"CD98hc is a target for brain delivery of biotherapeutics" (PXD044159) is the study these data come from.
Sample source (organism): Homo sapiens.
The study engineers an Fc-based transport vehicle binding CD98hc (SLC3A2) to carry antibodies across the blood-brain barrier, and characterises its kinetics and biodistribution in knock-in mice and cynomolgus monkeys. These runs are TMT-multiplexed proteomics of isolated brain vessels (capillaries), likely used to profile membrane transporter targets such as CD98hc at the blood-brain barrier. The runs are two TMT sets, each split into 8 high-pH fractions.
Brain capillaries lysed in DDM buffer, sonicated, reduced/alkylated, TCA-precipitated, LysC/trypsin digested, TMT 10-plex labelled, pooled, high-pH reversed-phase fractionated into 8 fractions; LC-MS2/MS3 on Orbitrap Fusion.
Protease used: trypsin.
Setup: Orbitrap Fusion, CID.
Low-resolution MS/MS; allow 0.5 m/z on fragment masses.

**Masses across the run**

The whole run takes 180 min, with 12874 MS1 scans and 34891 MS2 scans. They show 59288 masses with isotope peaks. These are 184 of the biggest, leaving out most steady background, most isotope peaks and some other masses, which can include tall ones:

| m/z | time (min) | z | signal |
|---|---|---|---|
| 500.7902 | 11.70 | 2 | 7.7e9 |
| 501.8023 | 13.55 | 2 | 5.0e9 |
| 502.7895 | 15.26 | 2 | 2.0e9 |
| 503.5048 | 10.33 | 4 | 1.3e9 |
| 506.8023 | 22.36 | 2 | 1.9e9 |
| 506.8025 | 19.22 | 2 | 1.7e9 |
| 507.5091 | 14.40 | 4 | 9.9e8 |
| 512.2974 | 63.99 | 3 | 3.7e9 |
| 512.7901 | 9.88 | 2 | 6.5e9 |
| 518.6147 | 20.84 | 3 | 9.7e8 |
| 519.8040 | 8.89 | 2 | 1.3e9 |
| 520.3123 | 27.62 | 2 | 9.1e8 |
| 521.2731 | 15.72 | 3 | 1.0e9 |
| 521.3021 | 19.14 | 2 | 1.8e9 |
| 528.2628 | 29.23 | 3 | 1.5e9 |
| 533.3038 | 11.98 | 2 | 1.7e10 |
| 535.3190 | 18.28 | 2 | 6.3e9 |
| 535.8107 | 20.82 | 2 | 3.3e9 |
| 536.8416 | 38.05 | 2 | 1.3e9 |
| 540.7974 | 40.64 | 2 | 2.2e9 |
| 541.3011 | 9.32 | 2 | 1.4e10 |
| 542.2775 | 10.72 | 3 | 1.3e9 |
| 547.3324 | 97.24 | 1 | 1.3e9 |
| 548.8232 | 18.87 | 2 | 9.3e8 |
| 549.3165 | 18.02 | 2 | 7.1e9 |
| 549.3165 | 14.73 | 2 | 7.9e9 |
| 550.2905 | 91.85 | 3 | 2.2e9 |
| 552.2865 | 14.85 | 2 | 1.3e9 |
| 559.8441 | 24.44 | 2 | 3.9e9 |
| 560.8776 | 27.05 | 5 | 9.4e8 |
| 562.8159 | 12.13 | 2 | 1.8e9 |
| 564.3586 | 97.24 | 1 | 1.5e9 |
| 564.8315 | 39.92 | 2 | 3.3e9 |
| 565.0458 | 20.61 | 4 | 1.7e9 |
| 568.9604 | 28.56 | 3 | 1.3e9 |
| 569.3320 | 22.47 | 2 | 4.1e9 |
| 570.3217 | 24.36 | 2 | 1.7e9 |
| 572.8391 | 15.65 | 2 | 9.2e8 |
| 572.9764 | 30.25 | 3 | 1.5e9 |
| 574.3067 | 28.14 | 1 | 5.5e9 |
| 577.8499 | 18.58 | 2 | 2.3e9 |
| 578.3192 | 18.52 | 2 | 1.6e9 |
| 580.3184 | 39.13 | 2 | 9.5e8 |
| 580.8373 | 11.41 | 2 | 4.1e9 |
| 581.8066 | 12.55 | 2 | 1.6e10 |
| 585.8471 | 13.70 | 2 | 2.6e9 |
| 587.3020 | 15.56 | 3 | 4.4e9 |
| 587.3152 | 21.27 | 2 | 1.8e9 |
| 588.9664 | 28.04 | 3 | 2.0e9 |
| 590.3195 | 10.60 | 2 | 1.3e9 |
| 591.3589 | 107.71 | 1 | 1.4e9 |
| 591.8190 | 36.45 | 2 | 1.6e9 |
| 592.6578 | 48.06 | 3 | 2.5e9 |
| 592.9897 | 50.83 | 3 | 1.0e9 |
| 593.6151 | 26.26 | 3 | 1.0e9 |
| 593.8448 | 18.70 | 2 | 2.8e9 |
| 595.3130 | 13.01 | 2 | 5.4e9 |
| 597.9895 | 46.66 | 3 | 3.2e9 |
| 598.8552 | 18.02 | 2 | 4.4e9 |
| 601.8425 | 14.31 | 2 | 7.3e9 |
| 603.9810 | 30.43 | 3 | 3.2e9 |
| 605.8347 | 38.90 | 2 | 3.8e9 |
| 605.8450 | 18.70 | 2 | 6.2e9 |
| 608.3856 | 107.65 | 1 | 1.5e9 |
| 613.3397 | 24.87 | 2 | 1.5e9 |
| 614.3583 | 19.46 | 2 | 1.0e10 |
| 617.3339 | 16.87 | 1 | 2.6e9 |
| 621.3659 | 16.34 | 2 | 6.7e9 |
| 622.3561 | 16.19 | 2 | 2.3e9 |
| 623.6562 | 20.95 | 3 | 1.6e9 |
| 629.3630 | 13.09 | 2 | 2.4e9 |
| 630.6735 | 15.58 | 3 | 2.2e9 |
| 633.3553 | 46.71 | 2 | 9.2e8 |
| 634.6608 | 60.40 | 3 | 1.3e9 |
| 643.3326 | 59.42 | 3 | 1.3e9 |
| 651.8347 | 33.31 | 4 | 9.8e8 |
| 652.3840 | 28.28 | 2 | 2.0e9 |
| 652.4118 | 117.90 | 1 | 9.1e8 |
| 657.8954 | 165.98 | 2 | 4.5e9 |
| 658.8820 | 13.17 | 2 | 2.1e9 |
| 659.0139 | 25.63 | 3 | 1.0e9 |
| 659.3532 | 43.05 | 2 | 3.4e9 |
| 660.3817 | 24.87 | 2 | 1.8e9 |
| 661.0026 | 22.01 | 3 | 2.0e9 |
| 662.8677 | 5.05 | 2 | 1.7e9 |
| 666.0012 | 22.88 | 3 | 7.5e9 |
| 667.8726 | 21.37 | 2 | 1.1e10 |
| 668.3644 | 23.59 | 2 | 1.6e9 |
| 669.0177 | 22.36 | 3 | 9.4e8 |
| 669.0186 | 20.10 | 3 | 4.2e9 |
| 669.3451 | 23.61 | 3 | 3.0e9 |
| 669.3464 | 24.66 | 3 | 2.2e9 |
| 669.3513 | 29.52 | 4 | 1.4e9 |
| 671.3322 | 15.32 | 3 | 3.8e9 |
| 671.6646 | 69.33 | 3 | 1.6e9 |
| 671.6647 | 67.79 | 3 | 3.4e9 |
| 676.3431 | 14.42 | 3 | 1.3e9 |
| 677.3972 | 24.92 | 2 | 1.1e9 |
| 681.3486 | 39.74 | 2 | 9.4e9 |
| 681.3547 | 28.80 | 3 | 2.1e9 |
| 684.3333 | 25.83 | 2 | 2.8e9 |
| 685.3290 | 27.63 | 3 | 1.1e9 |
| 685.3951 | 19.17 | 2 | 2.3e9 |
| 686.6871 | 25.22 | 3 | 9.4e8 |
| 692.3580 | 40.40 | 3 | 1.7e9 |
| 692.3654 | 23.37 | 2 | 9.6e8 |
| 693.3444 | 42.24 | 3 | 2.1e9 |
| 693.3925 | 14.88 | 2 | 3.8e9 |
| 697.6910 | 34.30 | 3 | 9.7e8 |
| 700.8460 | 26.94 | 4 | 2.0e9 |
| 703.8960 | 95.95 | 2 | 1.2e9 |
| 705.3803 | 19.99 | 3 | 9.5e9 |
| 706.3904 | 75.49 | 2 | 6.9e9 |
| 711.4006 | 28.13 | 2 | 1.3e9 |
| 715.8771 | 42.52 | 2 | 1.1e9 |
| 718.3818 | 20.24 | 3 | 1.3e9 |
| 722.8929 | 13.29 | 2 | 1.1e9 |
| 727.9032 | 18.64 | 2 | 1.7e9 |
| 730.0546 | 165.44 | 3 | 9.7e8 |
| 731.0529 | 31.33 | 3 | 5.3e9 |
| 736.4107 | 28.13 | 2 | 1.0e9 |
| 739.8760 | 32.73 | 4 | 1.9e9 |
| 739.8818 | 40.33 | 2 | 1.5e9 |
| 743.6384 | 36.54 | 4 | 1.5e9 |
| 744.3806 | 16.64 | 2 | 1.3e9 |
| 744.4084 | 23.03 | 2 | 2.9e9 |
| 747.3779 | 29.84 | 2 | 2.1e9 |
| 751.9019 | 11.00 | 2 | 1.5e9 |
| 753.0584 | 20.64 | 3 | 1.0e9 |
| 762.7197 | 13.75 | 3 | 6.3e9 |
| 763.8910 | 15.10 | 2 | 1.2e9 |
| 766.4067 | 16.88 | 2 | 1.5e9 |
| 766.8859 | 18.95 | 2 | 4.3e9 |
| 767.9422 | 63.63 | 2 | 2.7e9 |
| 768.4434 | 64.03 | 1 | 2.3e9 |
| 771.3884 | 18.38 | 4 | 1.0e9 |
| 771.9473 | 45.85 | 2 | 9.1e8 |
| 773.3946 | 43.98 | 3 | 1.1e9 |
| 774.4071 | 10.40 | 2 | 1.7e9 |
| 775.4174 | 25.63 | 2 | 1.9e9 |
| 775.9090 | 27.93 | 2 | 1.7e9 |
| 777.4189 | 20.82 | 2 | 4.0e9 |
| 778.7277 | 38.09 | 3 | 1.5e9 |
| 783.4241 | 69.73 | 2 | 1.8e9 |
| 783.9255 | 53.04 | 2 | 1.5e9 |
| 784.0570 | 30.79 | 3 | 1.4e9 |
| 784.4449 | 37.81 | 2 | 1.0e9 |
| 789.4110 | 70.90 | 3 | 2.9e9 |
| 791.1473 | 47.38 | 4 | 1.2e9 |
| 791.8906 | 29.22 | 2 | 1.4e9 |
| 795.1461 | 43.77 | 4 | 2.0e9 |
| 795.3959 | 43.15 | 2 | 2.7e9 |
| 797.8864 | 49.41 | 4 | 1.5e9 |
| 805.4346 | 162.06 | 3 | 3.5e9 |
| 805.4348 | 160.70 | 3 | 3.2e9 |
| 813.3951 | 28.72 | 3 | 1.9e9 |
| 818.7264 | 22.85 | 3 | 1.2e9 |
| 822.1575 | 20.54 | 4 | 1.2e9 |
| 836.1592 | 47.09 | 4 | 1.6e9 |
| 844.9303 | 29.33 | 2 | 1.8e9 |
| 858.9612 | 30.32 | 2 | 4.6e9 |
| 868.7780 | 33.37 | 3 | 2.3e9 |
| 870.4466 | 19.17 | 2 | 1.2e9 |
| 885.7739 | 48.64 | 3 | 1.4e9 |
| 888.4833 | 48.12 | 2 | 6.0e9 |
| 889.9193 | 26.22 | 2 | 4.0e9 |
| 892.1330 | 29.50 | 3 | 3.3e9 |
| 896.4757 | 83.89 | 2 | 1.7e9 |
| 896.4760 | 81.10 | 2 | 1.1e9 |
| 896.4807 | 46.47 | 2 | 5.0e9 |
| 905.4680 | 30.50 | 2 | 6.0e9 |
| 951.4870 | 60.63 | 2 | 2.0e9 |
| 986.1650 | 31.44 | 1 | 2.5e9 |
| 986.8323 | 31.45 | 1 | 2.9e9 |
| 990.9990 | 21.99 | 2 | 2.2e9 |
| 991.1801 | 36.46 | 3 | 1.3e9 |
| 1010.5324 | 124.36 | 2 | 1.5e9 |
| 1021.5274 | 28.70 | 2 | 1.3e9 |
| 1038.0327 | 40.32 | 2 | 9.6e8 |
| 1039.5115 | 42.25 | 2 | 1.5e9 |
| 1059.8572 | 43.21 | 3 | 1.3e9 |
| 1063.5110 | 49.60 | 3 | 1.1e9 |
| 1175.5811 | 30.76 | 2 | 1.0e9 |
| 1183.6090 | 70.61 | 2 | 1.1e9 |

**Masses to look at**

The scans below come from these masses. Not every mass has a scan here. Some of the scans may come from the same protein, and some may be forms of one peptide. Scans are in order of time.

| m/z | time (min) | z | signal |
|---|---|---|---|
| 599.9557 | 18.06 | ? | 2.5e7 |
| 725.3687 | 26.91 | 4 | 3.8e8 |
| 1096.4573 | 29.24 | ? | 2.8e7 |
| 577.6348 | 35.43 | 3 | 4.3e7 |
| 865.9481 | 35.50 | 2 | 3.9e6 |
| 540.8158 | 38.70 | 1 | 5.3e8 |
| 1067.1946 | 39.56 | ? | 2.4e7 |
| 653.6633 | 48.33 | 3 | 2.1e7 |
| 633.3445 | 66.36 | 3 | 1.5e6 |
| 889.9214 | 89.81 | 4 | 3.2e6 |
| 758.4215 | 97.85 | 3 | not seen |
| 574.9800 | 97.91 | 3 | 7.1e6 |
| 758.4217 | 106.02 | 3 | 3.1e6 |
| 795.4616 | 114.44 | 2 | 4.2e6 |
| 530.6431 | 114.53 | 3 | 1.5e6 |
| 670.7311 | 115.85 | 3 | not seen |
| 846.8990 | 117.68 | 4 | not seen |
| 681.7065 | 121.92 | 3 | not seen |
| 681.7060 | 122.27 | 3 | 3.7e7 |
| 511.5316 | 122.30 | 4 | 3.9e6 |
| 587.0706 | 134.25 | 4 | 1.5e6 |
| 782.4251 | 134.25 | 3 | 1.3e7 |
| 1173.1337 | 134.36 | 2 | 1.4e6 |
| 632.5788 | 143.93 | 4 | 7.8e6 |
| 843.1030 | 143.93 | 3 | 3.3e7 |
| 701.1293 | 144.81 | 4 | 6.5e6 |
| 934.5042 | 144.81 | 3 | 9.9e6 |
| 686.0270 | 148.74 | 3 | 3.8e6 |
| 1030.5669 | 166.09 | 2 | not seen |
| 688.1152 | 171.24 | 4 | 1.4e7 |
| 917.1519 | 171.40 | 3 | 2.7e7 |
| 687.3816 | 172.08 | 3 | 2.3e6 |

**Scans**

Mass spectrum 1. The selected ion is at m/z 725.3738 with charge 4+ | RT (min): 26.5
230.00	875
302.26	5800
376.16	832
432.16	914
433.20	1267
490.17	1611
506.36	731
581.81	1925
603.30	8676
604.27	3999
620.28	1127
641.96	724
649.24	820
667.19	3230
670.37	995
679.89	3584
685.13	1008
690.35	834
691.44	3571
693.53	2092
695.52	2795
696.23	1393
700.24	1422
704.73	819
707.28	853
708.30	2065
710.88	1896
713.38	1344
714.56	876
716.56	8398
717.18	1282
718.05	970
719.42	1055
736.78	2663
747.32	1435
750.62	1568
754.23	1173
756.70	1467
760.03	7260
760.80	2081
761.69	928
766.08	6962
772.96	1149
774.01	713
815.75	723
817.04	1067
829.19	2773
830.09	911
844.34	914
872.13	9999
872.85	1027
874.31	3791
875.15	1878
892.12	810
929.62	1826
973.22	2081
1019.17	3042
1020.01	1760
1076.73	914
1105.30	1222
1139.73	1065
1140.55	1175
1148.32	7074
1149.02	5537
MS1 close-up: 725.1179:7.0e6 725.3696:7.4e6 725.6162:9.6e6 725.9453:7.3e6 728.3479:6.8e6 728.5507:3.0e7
Suggested sequence: no peptide assigned

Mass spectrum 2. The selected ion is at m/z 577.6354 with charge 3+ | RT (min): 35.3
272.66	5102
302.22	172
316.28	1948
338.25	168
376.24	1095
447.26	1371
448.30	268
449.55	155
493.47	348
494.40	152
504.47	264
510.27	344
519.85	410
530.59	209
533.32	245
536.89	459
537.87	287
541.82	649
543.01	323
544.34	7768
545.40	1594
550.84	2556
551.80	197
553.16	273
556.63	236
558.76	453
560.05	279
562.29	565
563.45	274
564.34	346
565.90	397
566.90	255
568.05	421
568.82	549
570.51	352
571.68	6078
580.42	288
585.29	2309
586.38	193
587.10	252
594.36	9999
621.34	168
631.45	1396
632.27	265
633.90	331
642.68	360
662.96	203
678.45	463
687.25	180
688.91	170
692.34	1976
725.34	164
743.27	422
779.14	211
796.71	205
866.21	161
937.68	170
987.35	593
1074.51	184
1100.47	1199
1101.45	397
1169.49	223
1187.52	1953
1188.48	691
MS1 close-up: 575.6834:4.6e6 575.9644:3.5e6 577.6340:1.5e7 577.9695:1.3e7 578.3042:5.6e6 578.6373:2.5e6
Suggested sequence: SDPYHATSGALSPAK[TMT6plex] (confidence 99%)
Annotated peaks: 272.66 y3 2+, 316.28 y4 2+, 376.24 y1, 447.26 y2, 448.30 y2 M+1, 544.34 y3, 545.40 y3 M+1, 550.84 b11 2+, 571.68 precursor-H2O 3+, 585.29 b12-H2O 2+, 594.36 b12 2+, 631.45 y4, 632.27 y4 M+1, 642.68 b13 2+, 678.45 b14 2+, 987.35 b10, 1100.47 b11, 1101.45 b11 M+1, 1169.49 b12-H2O, 1187.52 b12, 1188.48 b12 M+1

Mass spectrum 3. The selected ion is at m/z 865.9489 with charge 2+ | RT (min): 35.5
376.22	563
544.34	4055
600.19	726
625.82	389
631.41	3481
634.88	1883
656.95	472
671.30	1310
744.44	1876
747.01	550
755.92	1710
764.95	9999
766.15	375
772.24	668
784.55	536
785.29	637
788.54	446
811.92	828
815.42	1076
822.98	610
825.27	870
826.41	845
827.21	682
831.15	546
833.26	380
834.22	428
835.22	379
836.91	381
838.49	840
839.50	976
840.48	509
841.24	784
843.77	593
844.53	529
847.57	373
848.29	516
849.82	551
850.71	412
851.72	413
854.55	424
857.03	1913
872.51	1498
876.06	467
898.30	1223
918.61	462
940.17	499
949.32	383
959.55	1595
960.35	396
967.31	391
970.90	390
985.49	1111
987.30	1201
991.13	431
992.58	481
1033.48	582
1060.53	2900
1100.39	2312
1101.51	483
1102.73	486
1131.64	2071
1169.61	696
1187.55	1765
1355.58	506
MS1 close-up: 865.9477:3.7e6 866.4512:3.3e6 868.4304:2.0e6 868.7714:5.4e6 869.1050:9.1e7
The same neutral mass as scan 2, at another charge and at about the same time. Recurring here: that scan's b10, b11, b12, y1, y3 and y4.
Suggested sequence: SDPYHATSGALSPAK[TMT6plex] (confidence 99%)
Annotated peaks: 376.22 y1, 544.34 y3, 600.19 b5, 631.41 y4, 634.88 y11 2+, 671.30 b6, 744.44 y5, 755.92 y13-H2O 2+, 764.95 y13 2+, 772.24 b7, 815.42 y6, 841.24 b8-H2O, 854.55 y7-H2O, 857.03 precursor-H2O 2+, 872.51 y7, 898.30 b9-H2O, 959.55 y8, 987.30 b10, 1060.53 y9, 1100.39 b11, 1101.51 b11 M+1, 1131.64 y10, 1169.61 b12-H2O, 1187.55 b12, 1355.58 b14

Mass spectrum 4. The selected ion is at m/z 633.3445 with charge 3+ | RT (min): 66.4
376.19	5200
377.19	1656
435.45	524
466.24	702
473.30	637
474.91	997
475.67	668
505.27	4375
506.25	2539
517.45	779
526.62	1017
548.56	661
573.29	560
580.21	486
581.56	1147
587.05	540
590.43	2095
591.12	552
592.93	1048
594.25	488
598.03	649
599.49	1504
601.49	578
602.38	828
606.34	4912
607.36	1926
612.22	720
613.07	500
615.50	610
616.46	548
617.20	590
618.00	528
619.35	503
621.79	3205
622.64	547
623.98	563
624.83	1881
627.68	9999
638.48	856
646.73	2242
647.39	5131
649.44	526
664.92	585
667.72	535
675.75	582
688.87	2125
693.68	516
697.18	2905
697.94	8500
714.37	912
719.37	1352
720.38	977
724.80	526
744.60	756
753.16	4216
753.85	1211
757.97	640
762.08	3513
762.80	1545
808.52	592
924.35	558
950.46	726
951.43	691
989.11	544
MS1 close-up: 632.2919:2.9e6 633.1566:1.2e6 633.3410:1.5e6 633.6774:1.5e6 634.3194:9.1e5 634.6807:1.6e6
Suggested sequence: NHTLQEQVTQLTEK[TMT6plex] (confidence 99%)
Annotated peaks: 376.19 y1, 377.19 y1 M+1, 466.24 b4, 474.91 y6 2+, 505.27 y2, 526.62 b9 2+, 590.43 b10 2+, 594.25 b5, 606.34 y3, 607.36 y3 M+1, 627.68 precursor-H2O 3+, 646.73 b11 2+, 697.18 b12 2+, 719.37 y4, 762.08 b13 2+, 950.46 b8

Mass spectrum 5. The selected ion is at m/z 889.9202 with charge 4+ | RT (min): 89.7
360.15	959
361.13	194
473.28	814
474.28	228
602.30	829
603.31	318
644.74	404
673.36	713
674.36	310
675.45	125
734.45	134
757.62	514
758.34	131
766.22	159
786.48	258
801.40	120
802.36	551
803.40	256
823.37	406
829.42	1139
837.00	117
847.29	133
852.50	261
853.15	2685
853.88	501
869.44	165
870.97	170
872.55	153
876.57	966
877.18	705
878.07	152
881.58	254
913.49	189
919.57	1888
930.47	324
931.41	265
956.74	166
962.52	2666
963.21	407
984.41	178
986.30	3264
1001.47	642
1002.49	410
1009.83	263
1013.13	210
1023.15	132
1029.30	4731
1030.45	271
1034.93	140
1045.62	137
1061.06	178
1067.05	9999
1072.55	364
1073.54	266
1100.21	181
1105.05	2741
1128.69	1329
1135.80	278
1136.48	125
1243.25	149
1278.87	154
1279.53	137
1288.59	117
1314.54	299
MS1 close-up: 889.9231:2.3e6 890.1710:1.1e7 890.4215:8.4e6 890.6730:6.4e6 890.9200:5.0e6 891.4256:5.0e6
Suggested sequence: [TMT6plex]-RK[TMT6plex]QDDADQDMMMAGM[Oxidation]ASQAAQEAEINAR (confidence 65%) or [TMT6plex]-RK[TMT6plex]QDDADQDMMM[Oxidation]AGMASQAAQEAEINAR (confidence 10%) or [TMT6plex]-RK[TMT6plex]QDDADQDMM[Oxidation]MAGMASQAAQEAEINAR (confidence 10%) or [TMT6plex]-RK[TMT6plex]QDDADQDM[Oxidation]MMAGMASQAAQEAEINAR (confidence 10%)
Annotated peaks, assuming the first: 360.15 y3, 361.13 y3 M+1, 473.28 y4, 474.28 y4 M+1, 602.30 y5, 603.31 y5 M+1, 673.36 y6, 674.36 y6 M+1, 802.36 y7, 803.40 y7 M+1, 829.42 b18 3+, 853.15 b19 3+, 876.57 b20 3+, 930.47 y8, 962.52 b12 2+, 1001.47 y9, 1002.49 y9 M+1, 1072.55 y10, 1073.54 y10 M+1, 1314.54 b20 2+

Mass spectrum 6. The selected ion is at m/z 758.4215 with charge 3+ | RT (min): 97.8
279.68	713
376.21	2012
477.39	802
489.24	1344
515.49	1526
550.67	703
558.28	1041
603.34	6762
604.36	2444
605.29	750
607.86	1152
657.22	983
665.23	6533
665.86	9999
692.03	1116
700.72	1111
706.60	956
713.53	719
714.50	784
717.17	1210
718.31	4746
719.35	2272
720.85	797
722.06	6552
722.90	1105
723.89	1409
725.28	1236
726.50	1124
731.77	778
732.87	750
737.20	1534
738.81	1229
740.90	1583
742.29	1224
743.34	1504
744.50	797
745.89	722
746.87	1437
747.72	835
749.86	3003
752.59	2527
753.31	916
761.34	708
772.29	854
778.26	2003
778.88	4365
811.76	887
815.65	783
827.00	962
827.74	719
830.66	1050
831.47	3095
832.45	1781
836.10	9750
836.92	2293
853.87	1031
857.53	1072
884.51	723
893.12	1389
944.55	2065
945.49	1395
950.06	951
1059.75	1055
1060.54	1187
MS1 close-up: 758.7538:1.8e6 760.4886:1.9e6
Suggested sequence: [TMT6plex]-GRDTLQEANDILN[Deamidated]NLK[TMT6plex] (confidence 90%) or [TMT6plex]-GRDTLQEANDILNN[Deamidated]LK[TMT6plex] (confidence 10%)
Annotated peaks, assuming the first: 279.68 b3 2+, 376.21 y1, 489.24 y2, 515.49 b7 2+, 550.67 b8 2+, 558.28 b3, 603.34 y3, 604.36 y3 M+1, 607.86 b9 2+, 665.23 b10 2+, 718.31 y4, 719.35 y4 M+1, 722.06 b11 2+, 752.59 precursor-H2O 3+, 778.88 b12 2+, 827.00 b13-H2O 2+, 831.47 y5, 832.45 y5 M+1, 836.10 b13 2+, 893.12 b14 2+, 944.55 y6, 945.49 y6 M+1

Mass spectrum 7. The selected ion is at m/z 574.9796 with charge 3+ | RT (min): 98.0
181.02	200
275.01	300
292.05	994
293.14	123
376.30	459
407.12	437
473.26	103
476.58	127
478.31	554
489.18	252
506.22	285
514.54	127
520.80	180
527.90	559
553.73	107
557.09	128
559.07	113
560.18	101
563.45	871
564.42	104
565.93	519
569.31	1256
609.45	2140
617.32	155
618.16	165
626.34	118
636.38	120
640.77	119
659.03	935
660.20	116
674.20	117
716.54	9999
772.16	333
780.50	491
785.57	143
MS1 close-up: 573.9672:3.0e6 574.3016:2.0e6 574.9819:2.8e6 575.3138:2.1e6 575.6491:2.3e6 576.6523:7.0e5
Suggested sequence: YQDVYVELSHIK[TMT6plex] (confidence 99%)
Annotated peaks: 275.01 b2-NH3, 292.05 b2, 376.30 y1, 407.12 b3, 506.22 b4, 527.90 y7 2+, 569.31 precursor-H2O 3+, 659.03 y9 2+, 716.54 y10 2+, 780.50 y11 2+

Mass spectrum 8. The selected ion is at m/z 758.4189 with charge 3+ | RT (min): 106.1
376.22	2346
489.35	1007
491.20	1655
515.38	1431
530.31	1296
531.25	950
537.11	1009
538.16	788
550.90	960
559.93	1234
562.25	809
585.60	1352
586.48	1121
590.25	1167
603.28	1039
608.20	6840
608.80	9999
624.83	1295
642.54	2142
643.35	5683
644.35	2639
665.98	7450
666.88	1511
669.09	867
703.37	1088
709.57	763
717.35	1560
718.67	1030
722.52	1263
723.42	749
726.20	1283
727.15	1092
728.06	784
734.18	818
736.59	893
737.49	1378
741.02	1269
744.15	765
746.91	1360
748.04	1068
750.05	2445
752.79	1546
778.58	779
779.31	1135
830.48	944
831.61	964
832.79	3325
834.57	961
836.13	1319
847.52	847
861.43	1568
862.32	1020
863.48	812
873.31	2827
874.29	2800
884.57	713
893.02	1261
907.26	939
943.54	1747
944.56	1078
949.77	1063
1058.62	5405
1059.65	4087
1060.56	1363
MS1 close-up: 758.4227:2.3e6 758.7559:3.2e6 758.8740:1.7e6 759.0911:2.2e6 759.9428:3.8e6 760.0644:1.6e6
The same precursor as scan 6, but 8 min later. A modification may sit on another residue here, which would move the fragments between the two sites. Recurring here: that scan's b7 2+, b8 2+, b11 2+, b13 2+, b14 2+, y1, y2 and y3.
Suggested sequence: [TMT6plex]-GRDTLQEAN[Deamidated]DILNNLK[TMT6plex] (confidence 95%)
Annotated peaks: 376.22 y1, 489.35 y2, 515.38 b7 2+, 550.90 b8 2+, 603.28 y3, 608.80 b9 2+, 665.98 b10 2+, 717.35 y4, 722.52 b11 2+, 830.48 y5, 836.13 b13 2+, 893.02 b14 2+, 943.54 y6, 944.56 y6 M+1, 949.77 b15 2+, 1058.62 y7, 1059.65 y7 M+1

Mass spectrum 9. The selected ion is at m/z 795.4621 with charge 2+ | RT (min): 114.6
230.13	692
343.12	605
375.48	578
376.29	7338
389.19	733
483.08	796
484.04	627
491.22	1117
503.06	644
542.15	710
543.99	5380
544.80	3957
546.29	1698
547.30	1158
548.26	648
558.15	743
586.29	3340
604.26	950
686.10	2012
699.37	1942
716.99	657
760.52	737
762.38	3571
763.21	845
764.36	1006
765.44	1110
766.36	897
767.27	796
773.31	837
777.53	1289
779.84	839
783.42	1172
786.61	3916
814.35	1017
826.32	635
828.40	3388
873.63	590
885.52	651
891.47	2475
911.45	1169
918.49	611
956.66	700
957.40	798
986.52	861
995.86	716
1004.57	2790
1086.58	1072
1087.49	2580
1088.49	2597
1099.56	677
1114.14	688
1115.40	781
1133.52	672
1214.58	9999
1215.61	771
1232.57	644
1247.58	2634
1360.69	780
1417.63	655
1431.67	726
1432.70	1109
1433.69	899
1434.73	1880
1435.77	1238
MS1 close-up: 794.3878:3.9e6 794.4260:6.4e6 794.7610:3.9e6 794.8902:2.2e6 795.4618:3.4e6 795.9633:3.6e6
Suggested sequence: [TMT6plex]-LNEIEGTLN[Deamidated]K[TMT6plex] (confidence 99%)
Annotated peaks: 343.12 b1, 376.29 y1, 491.22 y2, 586.29 b3, 604.26 y3, 699.37 b4, 762.38 y5, 763.21 y5 M+1, 786.61 precursor-H2O 2+, 828.40 b5, 885.52 b6, 891.47 y6, 986.52 b7, 1004.57 y7, 1099.56 b8, 1133.52 y8, 1214.58 b9, 1215.61 b9 M+1, 1247.58 y9

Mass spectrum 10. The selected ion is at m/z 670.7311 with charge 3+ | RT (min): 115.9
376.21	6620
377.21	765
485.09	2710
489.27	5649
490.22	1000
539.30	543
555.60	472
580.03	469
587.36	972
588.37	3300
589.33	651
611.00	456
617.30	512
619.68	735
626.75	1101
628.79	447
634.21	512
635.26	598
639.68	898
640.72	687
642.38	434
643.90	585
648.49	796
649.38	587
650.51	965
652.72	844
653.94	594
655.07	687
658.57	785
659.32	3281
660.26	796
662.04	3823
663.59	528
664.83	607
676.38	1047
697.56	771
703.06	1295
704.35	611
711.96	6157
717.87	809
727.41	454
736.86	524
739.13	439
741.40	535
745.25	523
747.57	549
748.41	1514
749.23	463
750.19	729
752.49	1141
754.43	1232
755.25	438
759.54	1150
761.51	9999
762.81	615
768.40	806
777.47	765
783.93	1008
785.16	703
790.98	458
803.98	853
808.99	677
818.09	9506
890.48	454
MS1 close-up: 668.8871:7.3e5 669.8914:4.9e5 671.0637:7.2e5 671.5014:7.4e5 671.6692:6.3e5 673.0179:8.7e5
Suggested sequence: TELLQRPGIEDVAVLK[TMT6plex] (confidence 99%)
Annotated peaks: 376.21 y1, 377.21 y1 M+1, 489.27 y2, 490.22 y2 M+1, 588.37 y3, 589.33 y3 M+1, 659.32 y4, 660.26 y4 M+1, 676.38 b12 2+, 703.06 b13-H2O 2+, 711.96 b13 2+, 752.49 b14-H2O 2+, 761.51 b14 2+, 768.40 y12-H2O 2+, 818.09 b15 2+

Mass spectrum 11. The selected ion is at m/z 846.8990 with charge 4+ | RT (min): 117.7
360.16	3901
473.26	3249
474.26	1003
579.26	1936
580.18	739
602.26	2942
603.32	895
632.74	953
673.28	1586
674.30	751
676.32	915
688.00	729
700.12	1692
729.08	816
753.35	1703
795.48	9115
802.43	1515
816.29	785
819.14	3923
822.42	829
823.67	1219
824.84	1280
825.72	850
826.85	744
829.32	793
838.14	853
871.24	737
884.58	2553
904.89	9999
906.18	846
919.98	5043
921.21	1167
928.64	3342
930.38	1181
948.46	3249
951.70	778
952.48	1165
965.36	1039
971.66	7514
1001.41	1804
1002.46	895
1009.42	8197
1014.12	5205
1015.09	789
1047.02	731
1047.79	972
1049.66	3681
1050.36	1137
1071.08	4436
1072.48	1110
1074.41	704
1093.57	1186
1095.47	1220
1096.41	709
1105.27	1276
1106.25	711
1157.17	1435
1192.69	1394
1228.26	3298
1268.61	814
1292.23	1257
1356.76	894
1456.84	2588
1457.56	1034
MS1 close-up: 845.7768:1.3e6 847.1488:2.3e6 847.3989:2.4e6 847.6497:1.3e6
Suggested sequence: [TMT6plex]-K[TMT6plex]QDDADQDMMMAGMASQAAQEAEINAR (confidence 99%)
Annotated peaks: 360.16 y3, 473.26 y4, 474.26 y4 M+1, 602.26 y5, 603.32 y5 M+1, 673.28 y6, 674.30 y6 M+1, 688.00 b8 2+, 753.35 b9 2+, 802.43 y7 or a3, 819.14 b10 2+, 884.58 b11 2+, 919.98 b12 2+, 930.38 y8, 948.46 b13 2+, 1001.41 y9, 1002.46 y9 M+1, 1014.12 b14 2+, 1049.66 b15 2+, 1072.48 y10, 1157.17 b17 2+, 1192.69 b18 2+, 1228.26 b19 2+, 1292.23 b20 2+, 1356.76 b21 2+, 1456.84 b23 2+

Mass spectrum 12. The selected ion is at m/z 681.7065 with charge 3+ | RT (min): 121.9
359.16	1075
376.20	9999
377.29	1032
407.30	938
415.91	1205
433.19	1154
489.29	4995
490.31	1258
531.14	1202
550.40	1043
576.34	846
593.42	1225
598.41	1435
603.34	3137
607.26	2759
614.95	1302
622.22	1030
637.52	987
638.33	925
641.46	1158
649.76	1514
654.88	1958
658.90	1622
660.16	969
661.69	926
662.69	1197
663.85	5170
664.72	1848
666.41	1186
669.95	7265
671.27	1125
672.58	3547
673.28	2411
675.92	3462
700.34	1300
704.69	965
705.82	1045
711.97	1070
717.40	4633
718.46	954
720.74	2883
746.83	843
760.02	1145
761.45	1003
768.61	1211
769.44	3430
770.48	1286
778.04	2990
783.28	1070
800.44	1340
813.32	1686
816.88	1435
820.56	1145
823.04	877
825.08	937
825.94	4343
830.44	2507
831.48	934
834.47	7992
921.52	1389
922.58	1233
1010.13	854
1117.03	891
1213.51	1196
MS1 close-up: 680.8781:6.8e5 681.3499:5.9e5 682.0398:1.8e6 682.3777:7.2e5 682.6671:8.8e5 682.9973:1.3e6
Compared with scan 8, this peptide measures about 230.14 Da lighter. Recurring here: scan 8's y1, y2, y3, y4 and y5. Moved by the same mass, divided by the ion's charge: that scan's b11 2+ to 607.26, b13 2+ to 720.74, b14 2+ to 778.04, b15 2+ to 834.47.
Suggested sequence: GRDTLQEANDILNNLK[TMT6plex] (confidence 99%)
Annotated peaks: 359.16 y1-NH3 or y4 2+, 376.20 y1, 377.29 y1 M+1, 415.91 y5 2+, 489.29 y2, 490.31 y2 M+1, 598.41 b11-H2O 2+, 603.34 y3, 607.26 b11 2+, 622.22 y9 2+, 654.88 b12-H2O 2+, 663.85 b12 2+, 671.27 b6, 675.92 precursor-H2O 3+, 700.34 y4-NH3, 711.97 b13-H2O 2+, 717.40 y4, 718.46 y4 M+1, 720.74 b13 2+, 778.04 b14 2+, 783.28 b7-NH3, 800.44 b7, 830.44 y5, 831.48 y5 M+1, 834.47 b15 2+, 1213.51 b11

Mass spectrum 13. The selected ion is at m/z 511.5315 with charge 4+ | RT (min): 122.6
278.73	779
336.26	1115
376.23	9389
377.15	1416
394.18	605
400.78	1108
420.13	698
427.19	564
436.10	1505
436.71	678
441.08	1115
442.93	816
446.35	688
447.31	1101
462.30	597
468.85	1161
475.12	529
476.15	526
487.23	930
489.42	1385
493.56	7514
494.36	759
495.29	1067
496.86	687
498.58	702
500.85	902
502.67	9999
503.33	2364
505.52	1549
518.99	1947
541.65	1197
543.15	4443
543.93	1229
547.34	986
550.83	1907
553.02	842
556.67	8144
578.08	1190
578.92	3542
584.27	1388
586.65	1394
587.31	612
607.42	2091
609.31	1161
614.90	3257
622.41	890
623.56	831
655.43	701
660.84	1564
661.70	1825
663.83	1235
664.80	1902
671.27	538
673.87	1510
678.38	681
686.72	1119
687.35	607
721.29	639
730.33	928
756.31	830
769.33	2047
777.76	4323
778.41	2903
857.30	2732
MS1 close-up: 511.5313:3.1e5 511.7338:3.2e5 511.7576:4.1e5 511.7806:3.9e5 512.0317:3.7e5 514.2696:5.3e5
Same neutral mass as scan 12, in a different charge state. Recurring here: that scan's b6, b11 2+, b12 2+, b14 2+, y1, y2 and y9 2+.
Suggested sequence: GRDTLQEANDILNNLK[TMT6plex] (confidence 99%)
Annotated peaks: 336.26 b6 2+, 376.23 y1, 377.15 y1 M+1, 400.78 b7 2+, 427.19 b8-H2O 2+, 436.10 b8 2+, 489.42 y2, 493.56 b9 2+, 543.15 b5, 550.83 b10 2+, 607.42 b11 2+, 622.41 y9 2+, 663.83 b12 2+, 671.27 b6, 777.76 b14 2+

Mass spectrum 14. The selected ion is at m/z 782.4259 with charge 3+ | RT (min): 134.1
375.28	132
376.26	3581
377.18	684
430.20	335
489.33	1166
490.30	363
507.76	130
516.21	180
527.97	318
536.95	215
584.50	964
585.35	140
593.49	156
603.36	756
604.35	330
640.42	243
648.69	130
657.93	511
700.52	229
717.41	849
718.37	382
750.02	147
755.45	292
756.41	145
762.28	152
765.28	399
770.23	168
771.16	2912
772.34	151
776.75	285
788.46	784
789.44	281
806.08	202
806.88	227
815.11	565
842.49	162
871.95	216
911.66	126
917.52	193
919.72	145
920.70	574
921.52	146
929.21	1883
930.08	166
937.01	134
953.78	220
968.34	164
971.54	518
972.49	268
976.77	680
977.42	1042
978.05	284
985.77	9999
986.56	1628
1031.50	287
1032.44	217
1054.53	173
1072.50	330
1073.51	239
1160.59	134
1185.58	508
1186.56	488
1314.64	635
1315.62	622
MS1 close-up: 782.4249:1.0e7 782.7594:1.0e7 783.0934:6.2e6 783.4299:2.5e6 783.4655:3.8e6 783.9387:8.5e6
Suggested sequence: [TMT6plex]-LSPLDSETLENEANNIK[TMT6plex] (confidence 99%)
Annotated peaks: 376.26 y1, 377.18 y1 M+1, 430.20 b2, 489.33 y2, 490.30 y2 M+1, 536.95 b8 2+, 584.50 b9-H2O 2+, 603.36 y3, 604.35 y3 M+1, 640.42 b4, 657.93 b10 2+, 717.41 y4, 718.37 y4 M+1, 755.45 b5, 756.41 b5 M+1, 788.46 y5, 789.44 y5 M+1, 815.11 b13 2+, 842.49 b6, 871.95 b14 2+, 929.21 b15 2+, 971.54 b7, 972.49 b7 M+1, 985.77 b16 2+, 1031.50 y7, 1032.44 y7 M+1, 1072.50 b8, 1073.51 b8 M+1, 1160.59 y8, 1185.58 b9, 1314.64 b10, 1315.62 b10 M+1

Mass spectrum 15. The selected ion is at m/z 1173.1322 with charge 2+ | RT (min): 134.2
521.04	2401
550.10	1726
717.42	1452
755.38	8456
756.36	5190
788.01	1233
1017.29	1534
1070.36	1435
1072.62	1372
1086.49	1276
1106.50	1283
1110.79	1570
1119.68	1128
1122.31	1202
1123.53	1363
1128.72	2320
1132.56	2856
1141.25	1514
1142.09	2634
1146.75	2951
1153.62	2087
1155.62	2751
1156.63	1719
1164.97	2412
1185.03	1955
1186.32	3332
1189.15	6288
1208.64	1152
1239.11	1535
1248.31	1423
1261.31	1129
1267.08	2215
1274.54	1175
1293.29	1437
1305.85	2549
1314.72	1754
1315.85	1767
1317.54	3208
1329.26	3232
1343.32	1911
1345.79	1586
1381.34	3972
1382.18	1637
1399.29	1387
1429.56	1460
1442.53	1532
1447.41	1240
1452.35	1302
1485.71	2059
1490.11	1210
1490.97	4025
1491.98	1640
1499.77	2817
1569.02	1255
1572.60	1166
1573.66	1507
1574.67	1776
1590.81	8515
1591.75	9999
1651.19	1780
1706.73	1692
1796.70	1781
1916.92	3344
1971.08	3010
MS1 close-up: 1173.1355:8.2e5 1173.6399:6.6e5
Suggested sequence: [TMT6plex]-LSPLDSETLENEANNIK[TMT6plex] (confidence 45%) or anything else (confidence 55%)
Annotated peaks: 717.42 y4, 755.38 b5, 756.36 b5 M+1, 1072.62 b8, 1164.97 precursor-NH3 2+, 1314.72 b10, 1315.85 b10 M+1, 1485.71 y11-H2O, 1590.81 y12, 1591.75 y12 M+1

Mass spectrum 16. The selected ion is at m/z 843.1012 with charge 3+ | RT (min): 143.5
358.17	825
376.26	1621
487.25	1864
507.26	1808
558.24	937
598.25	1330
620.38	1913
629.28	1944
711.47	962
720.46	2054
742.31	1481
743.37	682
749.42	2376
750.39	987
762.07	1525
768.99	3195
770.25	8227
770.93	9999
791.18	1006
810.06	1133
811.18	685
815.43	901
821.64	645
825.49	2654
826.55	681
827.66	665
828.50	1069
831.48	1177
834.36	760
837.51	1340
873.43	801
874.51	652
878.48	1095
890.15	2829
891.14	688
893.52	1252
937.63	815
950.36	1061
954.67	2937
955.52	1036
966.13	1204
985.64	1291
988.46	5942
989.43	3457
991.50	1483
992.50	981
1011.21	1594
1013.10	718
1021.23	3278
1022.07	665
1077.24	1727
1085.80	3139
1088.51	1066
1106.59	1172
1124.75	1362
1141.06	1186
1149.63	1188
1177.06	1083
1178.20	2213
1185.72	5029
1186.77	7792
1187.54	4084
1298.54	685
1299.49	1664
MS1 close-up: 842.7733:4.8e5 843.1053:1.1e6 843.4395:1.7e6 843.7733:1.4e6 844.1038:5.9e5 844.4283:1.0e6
Suggested sequence: [TMT6plex]-QEAAIMDYNRDIEEIMK[TMT6plex] (confidence 99%)
Annotated peaks: 358.17 b1, 376.26 y1, 487.25 b2, 507.26 y2, 558.24 b3, 620.38 y3, 629.28 b4, 711.47 b10 2+, 742.31 b5, 743.37 b5 M+1, 749.42 y4, 750.39 y4 M+1, 768.99 b11 2+, 770.25 y10 2+, 825.49 b12 2+, 873.43 b6, 878.48 y5, 890.15 b13 2+, 893.52 y12 2+, 954.67 b14 2+, 985.64 y14 2+, 988.46 b7, 989.43 b7 M+1, 991.50 y6, 992.50 y6 M+1, 1011.21 b15 2+, 1021.23 y15 2+, 1085.80 y16 2+, 1106.59 y7

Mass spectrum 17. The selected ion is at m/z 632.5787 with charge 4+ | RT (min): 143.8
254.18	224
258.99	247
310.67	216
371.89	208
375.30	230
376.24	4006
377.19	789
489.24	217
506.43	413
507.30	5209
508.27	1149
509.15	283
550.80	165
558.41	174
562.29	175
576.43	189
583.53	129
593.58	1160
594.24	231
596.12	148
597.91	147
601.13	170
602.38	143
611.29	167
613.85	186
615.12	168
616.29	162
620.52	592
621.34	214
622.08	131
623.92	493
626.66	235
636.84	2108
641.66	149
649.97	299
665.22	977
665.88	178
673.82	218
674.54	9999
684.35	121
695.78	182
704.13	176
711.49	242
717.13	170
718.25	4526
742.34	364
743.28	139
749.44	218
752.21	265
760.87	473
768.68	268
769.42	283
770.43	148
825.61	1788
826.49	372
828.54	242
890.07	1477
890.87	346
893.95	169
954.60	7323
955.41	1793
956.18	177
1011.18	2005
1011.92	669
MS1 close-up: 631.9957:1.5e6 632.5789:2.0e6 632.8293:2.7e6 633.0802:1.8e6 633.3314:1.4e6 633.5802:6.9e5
Same neutral mass as scan 16, in a different charge state and at about the same time. Recurring here: scan 16's b12 2+, b13 2+, b14 2+, b15 2+, y1, y2, y3 and y4.
Suggested sequence: [TMT6plex]-QEAAIMDYNRDIEEIMK[TMT6plex] (confidence 99%)
Annotated peaks: 254.18 y2 2+, 310.67 y3 2+, 375.30 y4 2+, 376.24 y1, 377.19 y1 M+1, 489.24 y2-H2O, 507.30 y2, 508.27 y2 M+1, 620.52 y3, 621.34 y3 M+1, 711.49 b10 2+, 742.34 b5, 743.28 b5 M+1, 749.44 y4, 825.61 b12 2+, 890.07 b13 2+, 954.60 b14 2+, 1011.18 b15 2+

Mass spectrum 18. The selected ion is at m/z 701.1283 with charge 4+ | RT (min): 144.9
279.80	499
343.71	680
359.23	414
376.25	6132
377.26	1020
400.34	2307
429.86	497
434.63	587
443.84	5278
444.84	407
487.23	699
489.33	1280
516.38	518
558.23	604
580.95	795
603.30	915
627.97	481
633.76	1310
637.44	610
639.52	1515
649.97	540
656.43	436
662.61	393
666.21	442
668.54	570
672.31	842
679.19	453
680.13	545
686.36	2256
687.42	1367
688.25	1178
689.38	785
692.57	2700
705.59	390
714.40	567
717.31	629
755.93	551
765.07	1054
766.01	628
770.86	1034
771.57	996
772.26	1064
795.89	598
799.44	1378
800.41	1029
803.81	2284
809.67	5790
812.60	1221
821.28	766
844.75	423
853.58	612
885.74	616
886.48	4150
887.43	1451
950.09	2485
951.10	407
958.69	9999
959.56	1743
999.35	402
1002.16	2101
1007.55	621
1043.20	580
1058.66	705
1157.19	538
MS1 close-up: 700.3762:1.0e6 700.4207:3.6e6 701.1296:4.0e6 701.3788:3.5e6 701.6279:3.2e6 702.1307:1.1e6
Against scan 14, this peptide measures about 456.23 Da heavier. Shared peaks include that scan's y1, y2, y3 and y4. Moved by the same mass, divided by the ion's charge: that scan's b2 to 886.48 (b7 here), b8 2+ to 765.07 (b13 2+ here), b15 2+ to 1157.19 (b20 2+ here).
Suggested sequence: [TMT6plex]-ASVAQLSPLDSETLENEANNIK[TMT6plex] (confidence 99%)
Annotated peaks: 376.25 y1, 377.26 y1 M+1, 400.34 b6 2+, 443.84 b7 2+, 487.23 b3, 489.33 y2, 516.38 y7 2+, 558.23 b4, 603.30 y3, 637.44 y9 2+, 649.97 b11 2+, 686.36 b5, 714.40 b12 2+, 717.31 y4, 755.93 b13-H2O 2+, 765.07 b13 2+, 795.89 y12 2+, 799.44 b6, 812.60 b14-H2O 2+, 853.58 y13 2+, 886.48 b7, 887.43 b7 M+1, 958.69 y15 2+, 1002.16 y16 2+, 1007.55 b17 2+, 1058.66 y17 2+, 1157.19 b20 2+

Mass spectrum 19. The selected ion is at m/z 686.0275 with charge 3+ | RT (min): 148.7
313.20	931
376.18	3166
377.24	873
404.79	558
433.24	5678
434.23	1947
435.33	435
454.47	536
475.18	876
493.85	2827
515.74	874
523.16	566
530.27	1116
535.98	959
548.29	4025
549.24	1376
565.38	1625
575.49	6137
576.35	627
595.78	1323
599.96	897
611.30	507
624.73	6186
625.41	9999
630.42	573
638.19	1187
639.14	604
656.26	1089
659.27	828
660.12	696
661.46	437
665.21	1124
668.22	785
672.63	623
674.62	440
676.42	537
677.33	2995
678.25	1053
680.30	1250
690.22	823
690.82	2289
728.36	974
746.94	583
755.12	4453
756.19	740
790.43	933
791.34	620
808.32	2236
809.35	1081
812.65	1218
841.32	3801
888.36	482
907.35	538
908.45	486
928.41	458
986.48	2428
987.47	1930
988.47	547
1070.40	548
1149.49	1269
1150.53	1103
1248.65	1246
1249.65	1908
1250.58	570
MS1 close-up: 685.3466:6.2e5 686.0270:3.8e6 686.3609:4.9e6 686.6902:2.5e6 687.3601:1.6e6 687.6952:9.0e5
Suggested sequence: [TMT6plex]-EGDVGSLVYVMEDGK[TMT6plex] (confidence 99%)
Annotated peaks: 376.18 y1, 377.24 y1 M+1, 404.79 y5 2+, 433.24 y2, 434.23 y2 M+1, 493.85 b8 2+, 530.27 y3-H2O, 535.98 y7 2+, 548.29 y3, 549.24 y3 M+1, 575.49 b9 2+, 624.73 b10 2+, 630.42 b4, 659.27 y4-H2O or a5, 676.42 y10-H2O 2+, 677.33 y4, 678.25 y4 M+1, 680.30 precursor-H2O 3+, 690.82 b11 2+, 755.12 b12 2+, 790.43 y5-H2O, 808.32 y5, 809.35 y5 M+1, 812.65 b13 2+ or y13-NH3 2+, 841.32 b14 2+, 907.35 y6, 986.48 b8, 987.47 b8 M+1, 1070.40 y7, 1149.49 b9, 1150.53 b9 M+1, 1248.65 b10

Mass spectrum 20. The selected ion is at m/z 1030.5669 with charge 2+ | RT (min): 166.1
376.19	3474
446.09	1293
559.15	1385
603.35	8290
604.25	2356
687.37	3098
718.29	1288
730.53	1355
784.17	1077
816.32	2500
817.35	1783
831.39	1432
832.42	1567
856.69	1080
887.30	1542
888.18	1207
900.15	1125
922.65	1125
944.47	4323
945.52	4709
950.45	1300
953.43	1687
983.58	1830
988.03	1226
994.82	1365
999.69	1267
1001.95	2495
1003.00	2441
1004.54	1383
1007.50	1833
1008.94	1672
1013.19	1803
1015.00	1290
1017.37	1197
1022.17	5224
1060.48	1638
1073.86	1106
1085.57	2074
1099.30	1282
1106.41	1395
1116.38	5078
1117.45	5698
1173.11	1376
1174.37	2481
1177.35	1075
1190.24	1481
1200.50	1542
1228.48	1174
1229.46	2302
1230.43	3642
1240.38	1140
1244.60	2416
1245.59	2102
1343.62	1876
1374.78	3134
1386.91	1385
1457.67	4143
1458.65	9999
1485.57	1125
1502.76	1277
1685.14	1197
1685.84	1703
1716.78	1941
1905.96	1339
Compared with scan 6, this peptide measures about 213.12 Da lighter. Recurring here: scan 6's y1, y3, y4, y5 and y6.
Suggested sequence: [TMT6plex]-DTLQEANDILN[Deamidated]NLK[TMT6plex] (confidence 98%)
Annotated peaks: 376.19 y1, 446.09 b2, 559.15 b3, 603.35 y3, 604.25 y3 M+1, 687.37 b4 or y10 2+, 718.29 y4, 816.32 b5, 831.39 y5, 887.30 b6, 944.47 y6, 1116.38 b8, 1229.46 b9, 1244.60 y9, 1245.59 y9 M+1, 1457.67 b11

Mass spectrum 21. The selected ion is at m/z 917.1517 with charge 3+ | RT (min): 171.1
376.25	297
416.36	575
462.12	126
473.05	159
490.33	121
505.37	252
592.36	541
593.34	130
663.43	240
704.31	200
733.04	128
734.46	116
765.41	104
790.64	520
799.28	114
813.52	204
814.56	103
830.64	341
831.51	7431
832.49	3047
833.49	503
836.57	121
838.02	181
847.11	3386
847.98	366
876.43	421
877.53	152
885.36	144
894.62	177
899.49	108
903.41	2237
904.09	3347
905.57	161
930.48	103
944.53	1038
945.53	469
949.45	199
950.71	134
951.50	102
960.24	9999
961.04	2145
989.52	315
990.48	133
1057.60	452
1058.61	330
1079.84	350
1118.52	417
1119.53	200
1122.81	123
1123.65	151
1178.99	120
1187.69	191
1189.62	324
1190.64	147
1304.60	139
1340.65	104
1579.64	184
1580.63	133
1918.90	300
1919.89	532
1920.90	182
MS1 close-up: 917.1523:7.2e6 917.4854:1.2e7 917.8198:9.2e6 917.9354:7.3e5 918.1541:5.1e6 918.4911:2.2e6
Suggested sequence: [TMT6plex]-PYEGSILEADC[Carbamidomethyl]DILIPAASEK[TMT6plex] (confidence 99%)
Annotated peaks: 376.25 y1, 416.36 y6 2+, 505.37 y2, 592.36 y3, 593.34 y3 M+1, 663.43 y4, 790.64 b12 2+, 813.52 y6-H2O, 814.56 y6-H2O M+1, 831.51 y6, 832.49 y6 M+1, 847.11 b13 2+, 876.43 b6, 877.53 b6 M+1, 903.41 b14 2+, 944.53 y7, 945.53 y7 M+1, 960.24 b15 2+, 989.52 b7, 990.48 b7 M+1, 1057.60 y8, 1058.61 y8 M+1, 1079.84 b18 2+, 1118.52 b8, 1119.53 b8 M+1, 1189.62 b9, 1190.64 b9 M+1, 1304.60 b10, 1579.64 b12, 1580.63 b12 M+1, 1918.90 b15

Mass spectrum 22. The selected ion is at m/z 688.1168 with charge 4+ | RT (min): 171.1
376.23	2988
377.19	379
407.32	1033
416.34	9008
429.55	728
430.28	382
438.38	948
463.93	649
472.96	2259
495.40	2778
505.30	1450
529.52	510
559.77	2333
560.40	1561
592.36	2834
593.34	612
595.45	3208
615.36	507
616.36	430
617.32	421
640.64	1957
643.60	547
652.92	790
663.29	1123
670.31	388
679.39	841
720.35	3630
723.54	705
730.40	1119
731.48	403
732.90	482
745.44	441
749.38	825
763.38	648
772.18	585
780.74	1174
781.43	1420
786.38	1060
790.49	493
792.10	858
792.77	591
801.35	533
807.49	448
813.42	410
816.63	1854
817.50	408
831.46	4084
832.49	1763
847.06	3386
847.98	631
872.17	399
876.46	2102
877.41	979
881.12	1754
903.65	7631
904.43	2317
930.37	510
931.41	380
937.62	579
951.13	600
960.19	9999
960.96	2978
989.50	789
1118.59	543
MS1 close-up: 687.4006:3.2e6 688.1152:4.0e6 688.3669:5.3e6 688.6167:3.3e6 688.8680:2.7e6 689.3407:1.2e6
The same neutral mass as scan 21, in a different charge state and at about the same time. Recurring here: scan 21's b14 2+, b15 2+, y1, y2, y3, y4, y6 and y6 2+.
Suggested sequence: [TMT6plex]-PYEGSILEADC[Carbamidomethyl]DILIPAASEK[TMT6plex] (confidence 99%)
Annotated peaks: 376.23 y1, 377.19 y1 M+1, 416.34 y6 2+, 472.96 y7 2+, 495.40 b7 2+, 505.30 y2, 559.77 b8 2+, 592.36 y3, 593.34 y3 M+1, 595.45 b9 2+, 652.92 b10 2+, 663.29 y4, 723.54 y11 2+, 732.90 b11 2+, 745.44 b5-H2O, 763.38 b5, 790.49 b12 2+, 813.42 y6-H2O, 816.63 y13 2+, 831.46 y6, 832.49 y6 M+1, 847.06 b13 2+, 876.46 b6, 877.41 b6 M+1, 881.12 y14 2+, 903.65 b14 2+, 937.62 y15 2+, 960.19 b15 2+, 989.50 b7, 1118.59 b8

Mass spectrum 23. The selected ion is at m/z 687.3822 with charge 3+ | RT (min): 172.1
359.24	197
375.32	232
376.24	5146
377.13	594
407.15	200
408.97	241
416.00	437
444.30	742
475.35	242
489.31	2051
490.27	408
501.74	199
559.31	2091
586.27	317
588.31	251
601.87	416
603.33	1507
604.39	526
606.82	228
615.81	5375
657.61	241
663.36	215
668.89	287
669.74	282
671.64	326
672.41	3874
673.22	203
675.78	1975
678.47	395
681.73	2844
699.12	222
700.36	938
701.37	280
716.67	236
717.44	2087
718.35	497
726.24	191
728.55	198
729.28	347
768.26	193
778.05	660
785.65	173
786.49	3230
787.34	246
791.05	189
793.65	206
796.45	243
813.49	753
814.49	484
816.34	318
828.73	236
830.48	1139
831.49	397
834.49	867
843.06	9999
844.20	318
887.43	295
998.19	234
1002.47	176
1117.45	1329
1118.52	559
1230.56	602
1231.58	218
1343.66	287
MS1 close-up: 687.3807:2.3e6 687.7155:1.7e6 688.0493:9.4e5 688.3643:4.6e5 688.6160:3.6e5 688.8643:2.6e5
The same neutral mass as scan 20, at another charge, but 6 min later. A modification may sit on another residue here, which would move the fragments between the two sites. Shared peaks include that scan's b3, b5, b6, y1 and y3.
Suggested sequence: [TMT6plex]-DTLQEAN[Deamidated]DILNNLK[TMT6plex] (confidence 98%)
Annotated peaks: 376.24 y1, 377.13 y1 M+1, 489.31 y2, 490.27 y2 M+1, 559.31 b3, 603.33 y3, 604.39 y3 M+1, 606.82 b9-H2O 2+, 615.81 b9 2+, 663.36 b10-H2O 2+, 672.41 b10 2+, 681.73 precursor-H2O 3+, 700.36 y4-NH3, 701.37 y4-NH3 M+1, 717.44 y4, 718.35 y4 M+1, 729.28 b11 2+, 786.49 b12 2+, 813.49 y5-NH3, 814.49 y5-NH3 M+1, 816.34 b5, 830.48 y5, 831.49 y5 M+1, 843.06 b13 2+, 887.43 b6, 1002.47 b7, 1117.45 b8, 1118.52 b8 M+1, 1230.56 b9, 1231.58 b9 M+1, 1343.66 b10

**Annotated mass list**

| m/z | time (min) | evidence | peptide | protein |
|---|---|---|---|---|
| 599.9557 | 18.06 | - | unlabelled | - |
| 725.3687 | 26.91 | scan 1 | unlabelled | - |
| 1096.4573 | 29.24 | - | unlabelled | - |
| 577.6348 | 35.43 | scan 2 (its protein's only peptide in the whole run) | SDPYHATSGALSPAK[TMT6plex] | GJA1 (rests on one peptide) |
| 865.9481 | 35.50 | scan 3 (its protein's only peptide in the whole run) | SDPYHATSGALSPAK[TMT6plex] | GJA1 (rests on one peptide) |
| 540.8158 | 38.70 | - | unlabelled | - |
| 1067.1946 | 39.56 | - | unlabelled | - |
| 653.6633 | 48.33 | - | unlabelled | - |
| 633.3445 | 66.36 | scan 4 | NHTLQEQVTQLTEK[TMT6plex] | EEA1 |
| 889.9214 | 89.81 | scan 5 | [TMT6plex]-RK[TMT6plex]QDDADQDMMMAGM[Oxidation]ASQAAQEAEINAR (site uncertain) | LAMC1 |
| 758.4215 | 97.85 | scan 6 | [TMT6plex]-GRDTLQEANDILN[Deamidated]NLK[TMT6plex] (site uncertain) | LAMC1 |
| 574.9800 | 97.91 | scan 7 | YQDVYVELSHIK[TMT6plex] | TRIOBP |
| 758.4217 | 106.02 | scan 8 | [TMT6plex]-GRDTLQEAN[Deamidated]DILNNLK[TMT6plex] | LAMC1 |
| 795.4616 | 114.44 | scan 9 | [TMT6plex]-LNEIEGTLN[Deamidated]K[TMT6plex] | LAMC1 |
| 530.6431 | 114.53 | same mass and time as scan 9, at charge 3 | [TMT6plex]-LNEIEGTLN[Deamidated]K[TMT6plex] | LAMC1 |
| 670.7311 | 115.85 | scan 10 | TELLQRPGIEDVAVLK[TMT6plex] | EEA1 |
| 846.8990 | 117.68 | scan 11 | [TMT6plex]-K[TMT6plex]QDDADQDMMMAGMASQAAQEAEINAR | LAMC1 |
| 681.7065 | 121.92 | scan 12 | GRDTLQEANDILNNLK[TMT6plex] | LAMC1 |
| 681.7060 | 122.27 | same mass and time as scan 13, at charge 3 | GRDTLQEANDILNNLK[TMT6plex] | LAMC1 |
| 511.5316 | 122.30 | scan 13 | GRDTLQEANDILNNLK[TMT6plex] | LAMC1 |
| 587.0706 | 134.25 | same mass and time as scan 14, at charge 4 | [TMT6plex]-LSPLDSETLENEANNIK[TMT6plex] | LAMC1 |
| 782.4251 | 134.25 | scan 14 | [TMT6plex]-LSPLDSETLENEANNIK[TMT6plex] | LAMC1 |
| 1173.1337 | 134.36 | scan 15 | [TMT6plex]-LSPLDSETLENEANNIK[TMT6plex] (only a guess) | LAMC1, if the peptide is right |
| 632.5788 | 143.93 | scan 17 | [TMT6plex]-QEAAIMDYNRDIEEIMK[TMT6plex] | LAMC1 |
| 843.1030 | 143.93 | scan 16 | [TMT6plex]-QEAAIMDYNRDIEEIMK[TMT6plex] | LAMC1 |
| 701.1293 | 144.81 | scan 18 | [TMT6plex]-ASVAQLSPLDSETLENEANNIK[TMT6plex] | LAMC1 |
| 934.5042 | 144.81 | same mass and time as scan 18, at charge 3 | [TMT6plex]-ASVAQLSPLDSETLENEANNIK[TMT6plex] | LAMC1 |
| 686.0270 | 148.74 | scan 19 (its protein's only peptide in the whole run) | [TMT6plex]-EGDVGSLVYVMEDGK[TMT6plex] | PRKG1 (rests on one peptide) |
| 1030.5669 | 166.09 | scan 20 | [TMT6plex]-DTLQEANDILN[Deamidated]NLK[TMT6plex] | LAMC1 |
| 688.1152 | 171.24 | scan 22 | [TMT6plex]-PYEGSILEADC[Carbamidomethyl]DILIPAASEK[TMT6plex] | GLUD1 |
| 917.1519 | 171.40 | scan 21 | [TMT6plex]-PYEGSILEADC[Carbamidomethyl]DILIPAASEK[TMT6plex] | GLUD1 |
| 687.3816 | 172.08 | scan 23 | [TMT6plex]-DTLQEAN[Deamidated]DILNNLK[TMT6plex] | LAMC1 |

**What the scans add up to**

- Scans 4 and 10: 2 peptides of Early endosome antigen 1 (EEA1, Q15075). These scans cover residues 212-227 and 570-583 of its 1411 residues.
- Scans 5, 6, 8, 9, 11, 12, 13, 14, 16, 17, 18, 20 and 23: 8 peptides of Laminin subunit gamma-1 (LAMC1, P11047). These scans cover residues 1269-1290, 1356-1371, 1477-1504, 1535-1544 and 1568-1584 of its 1609 residues. Scan 15 may belong here too.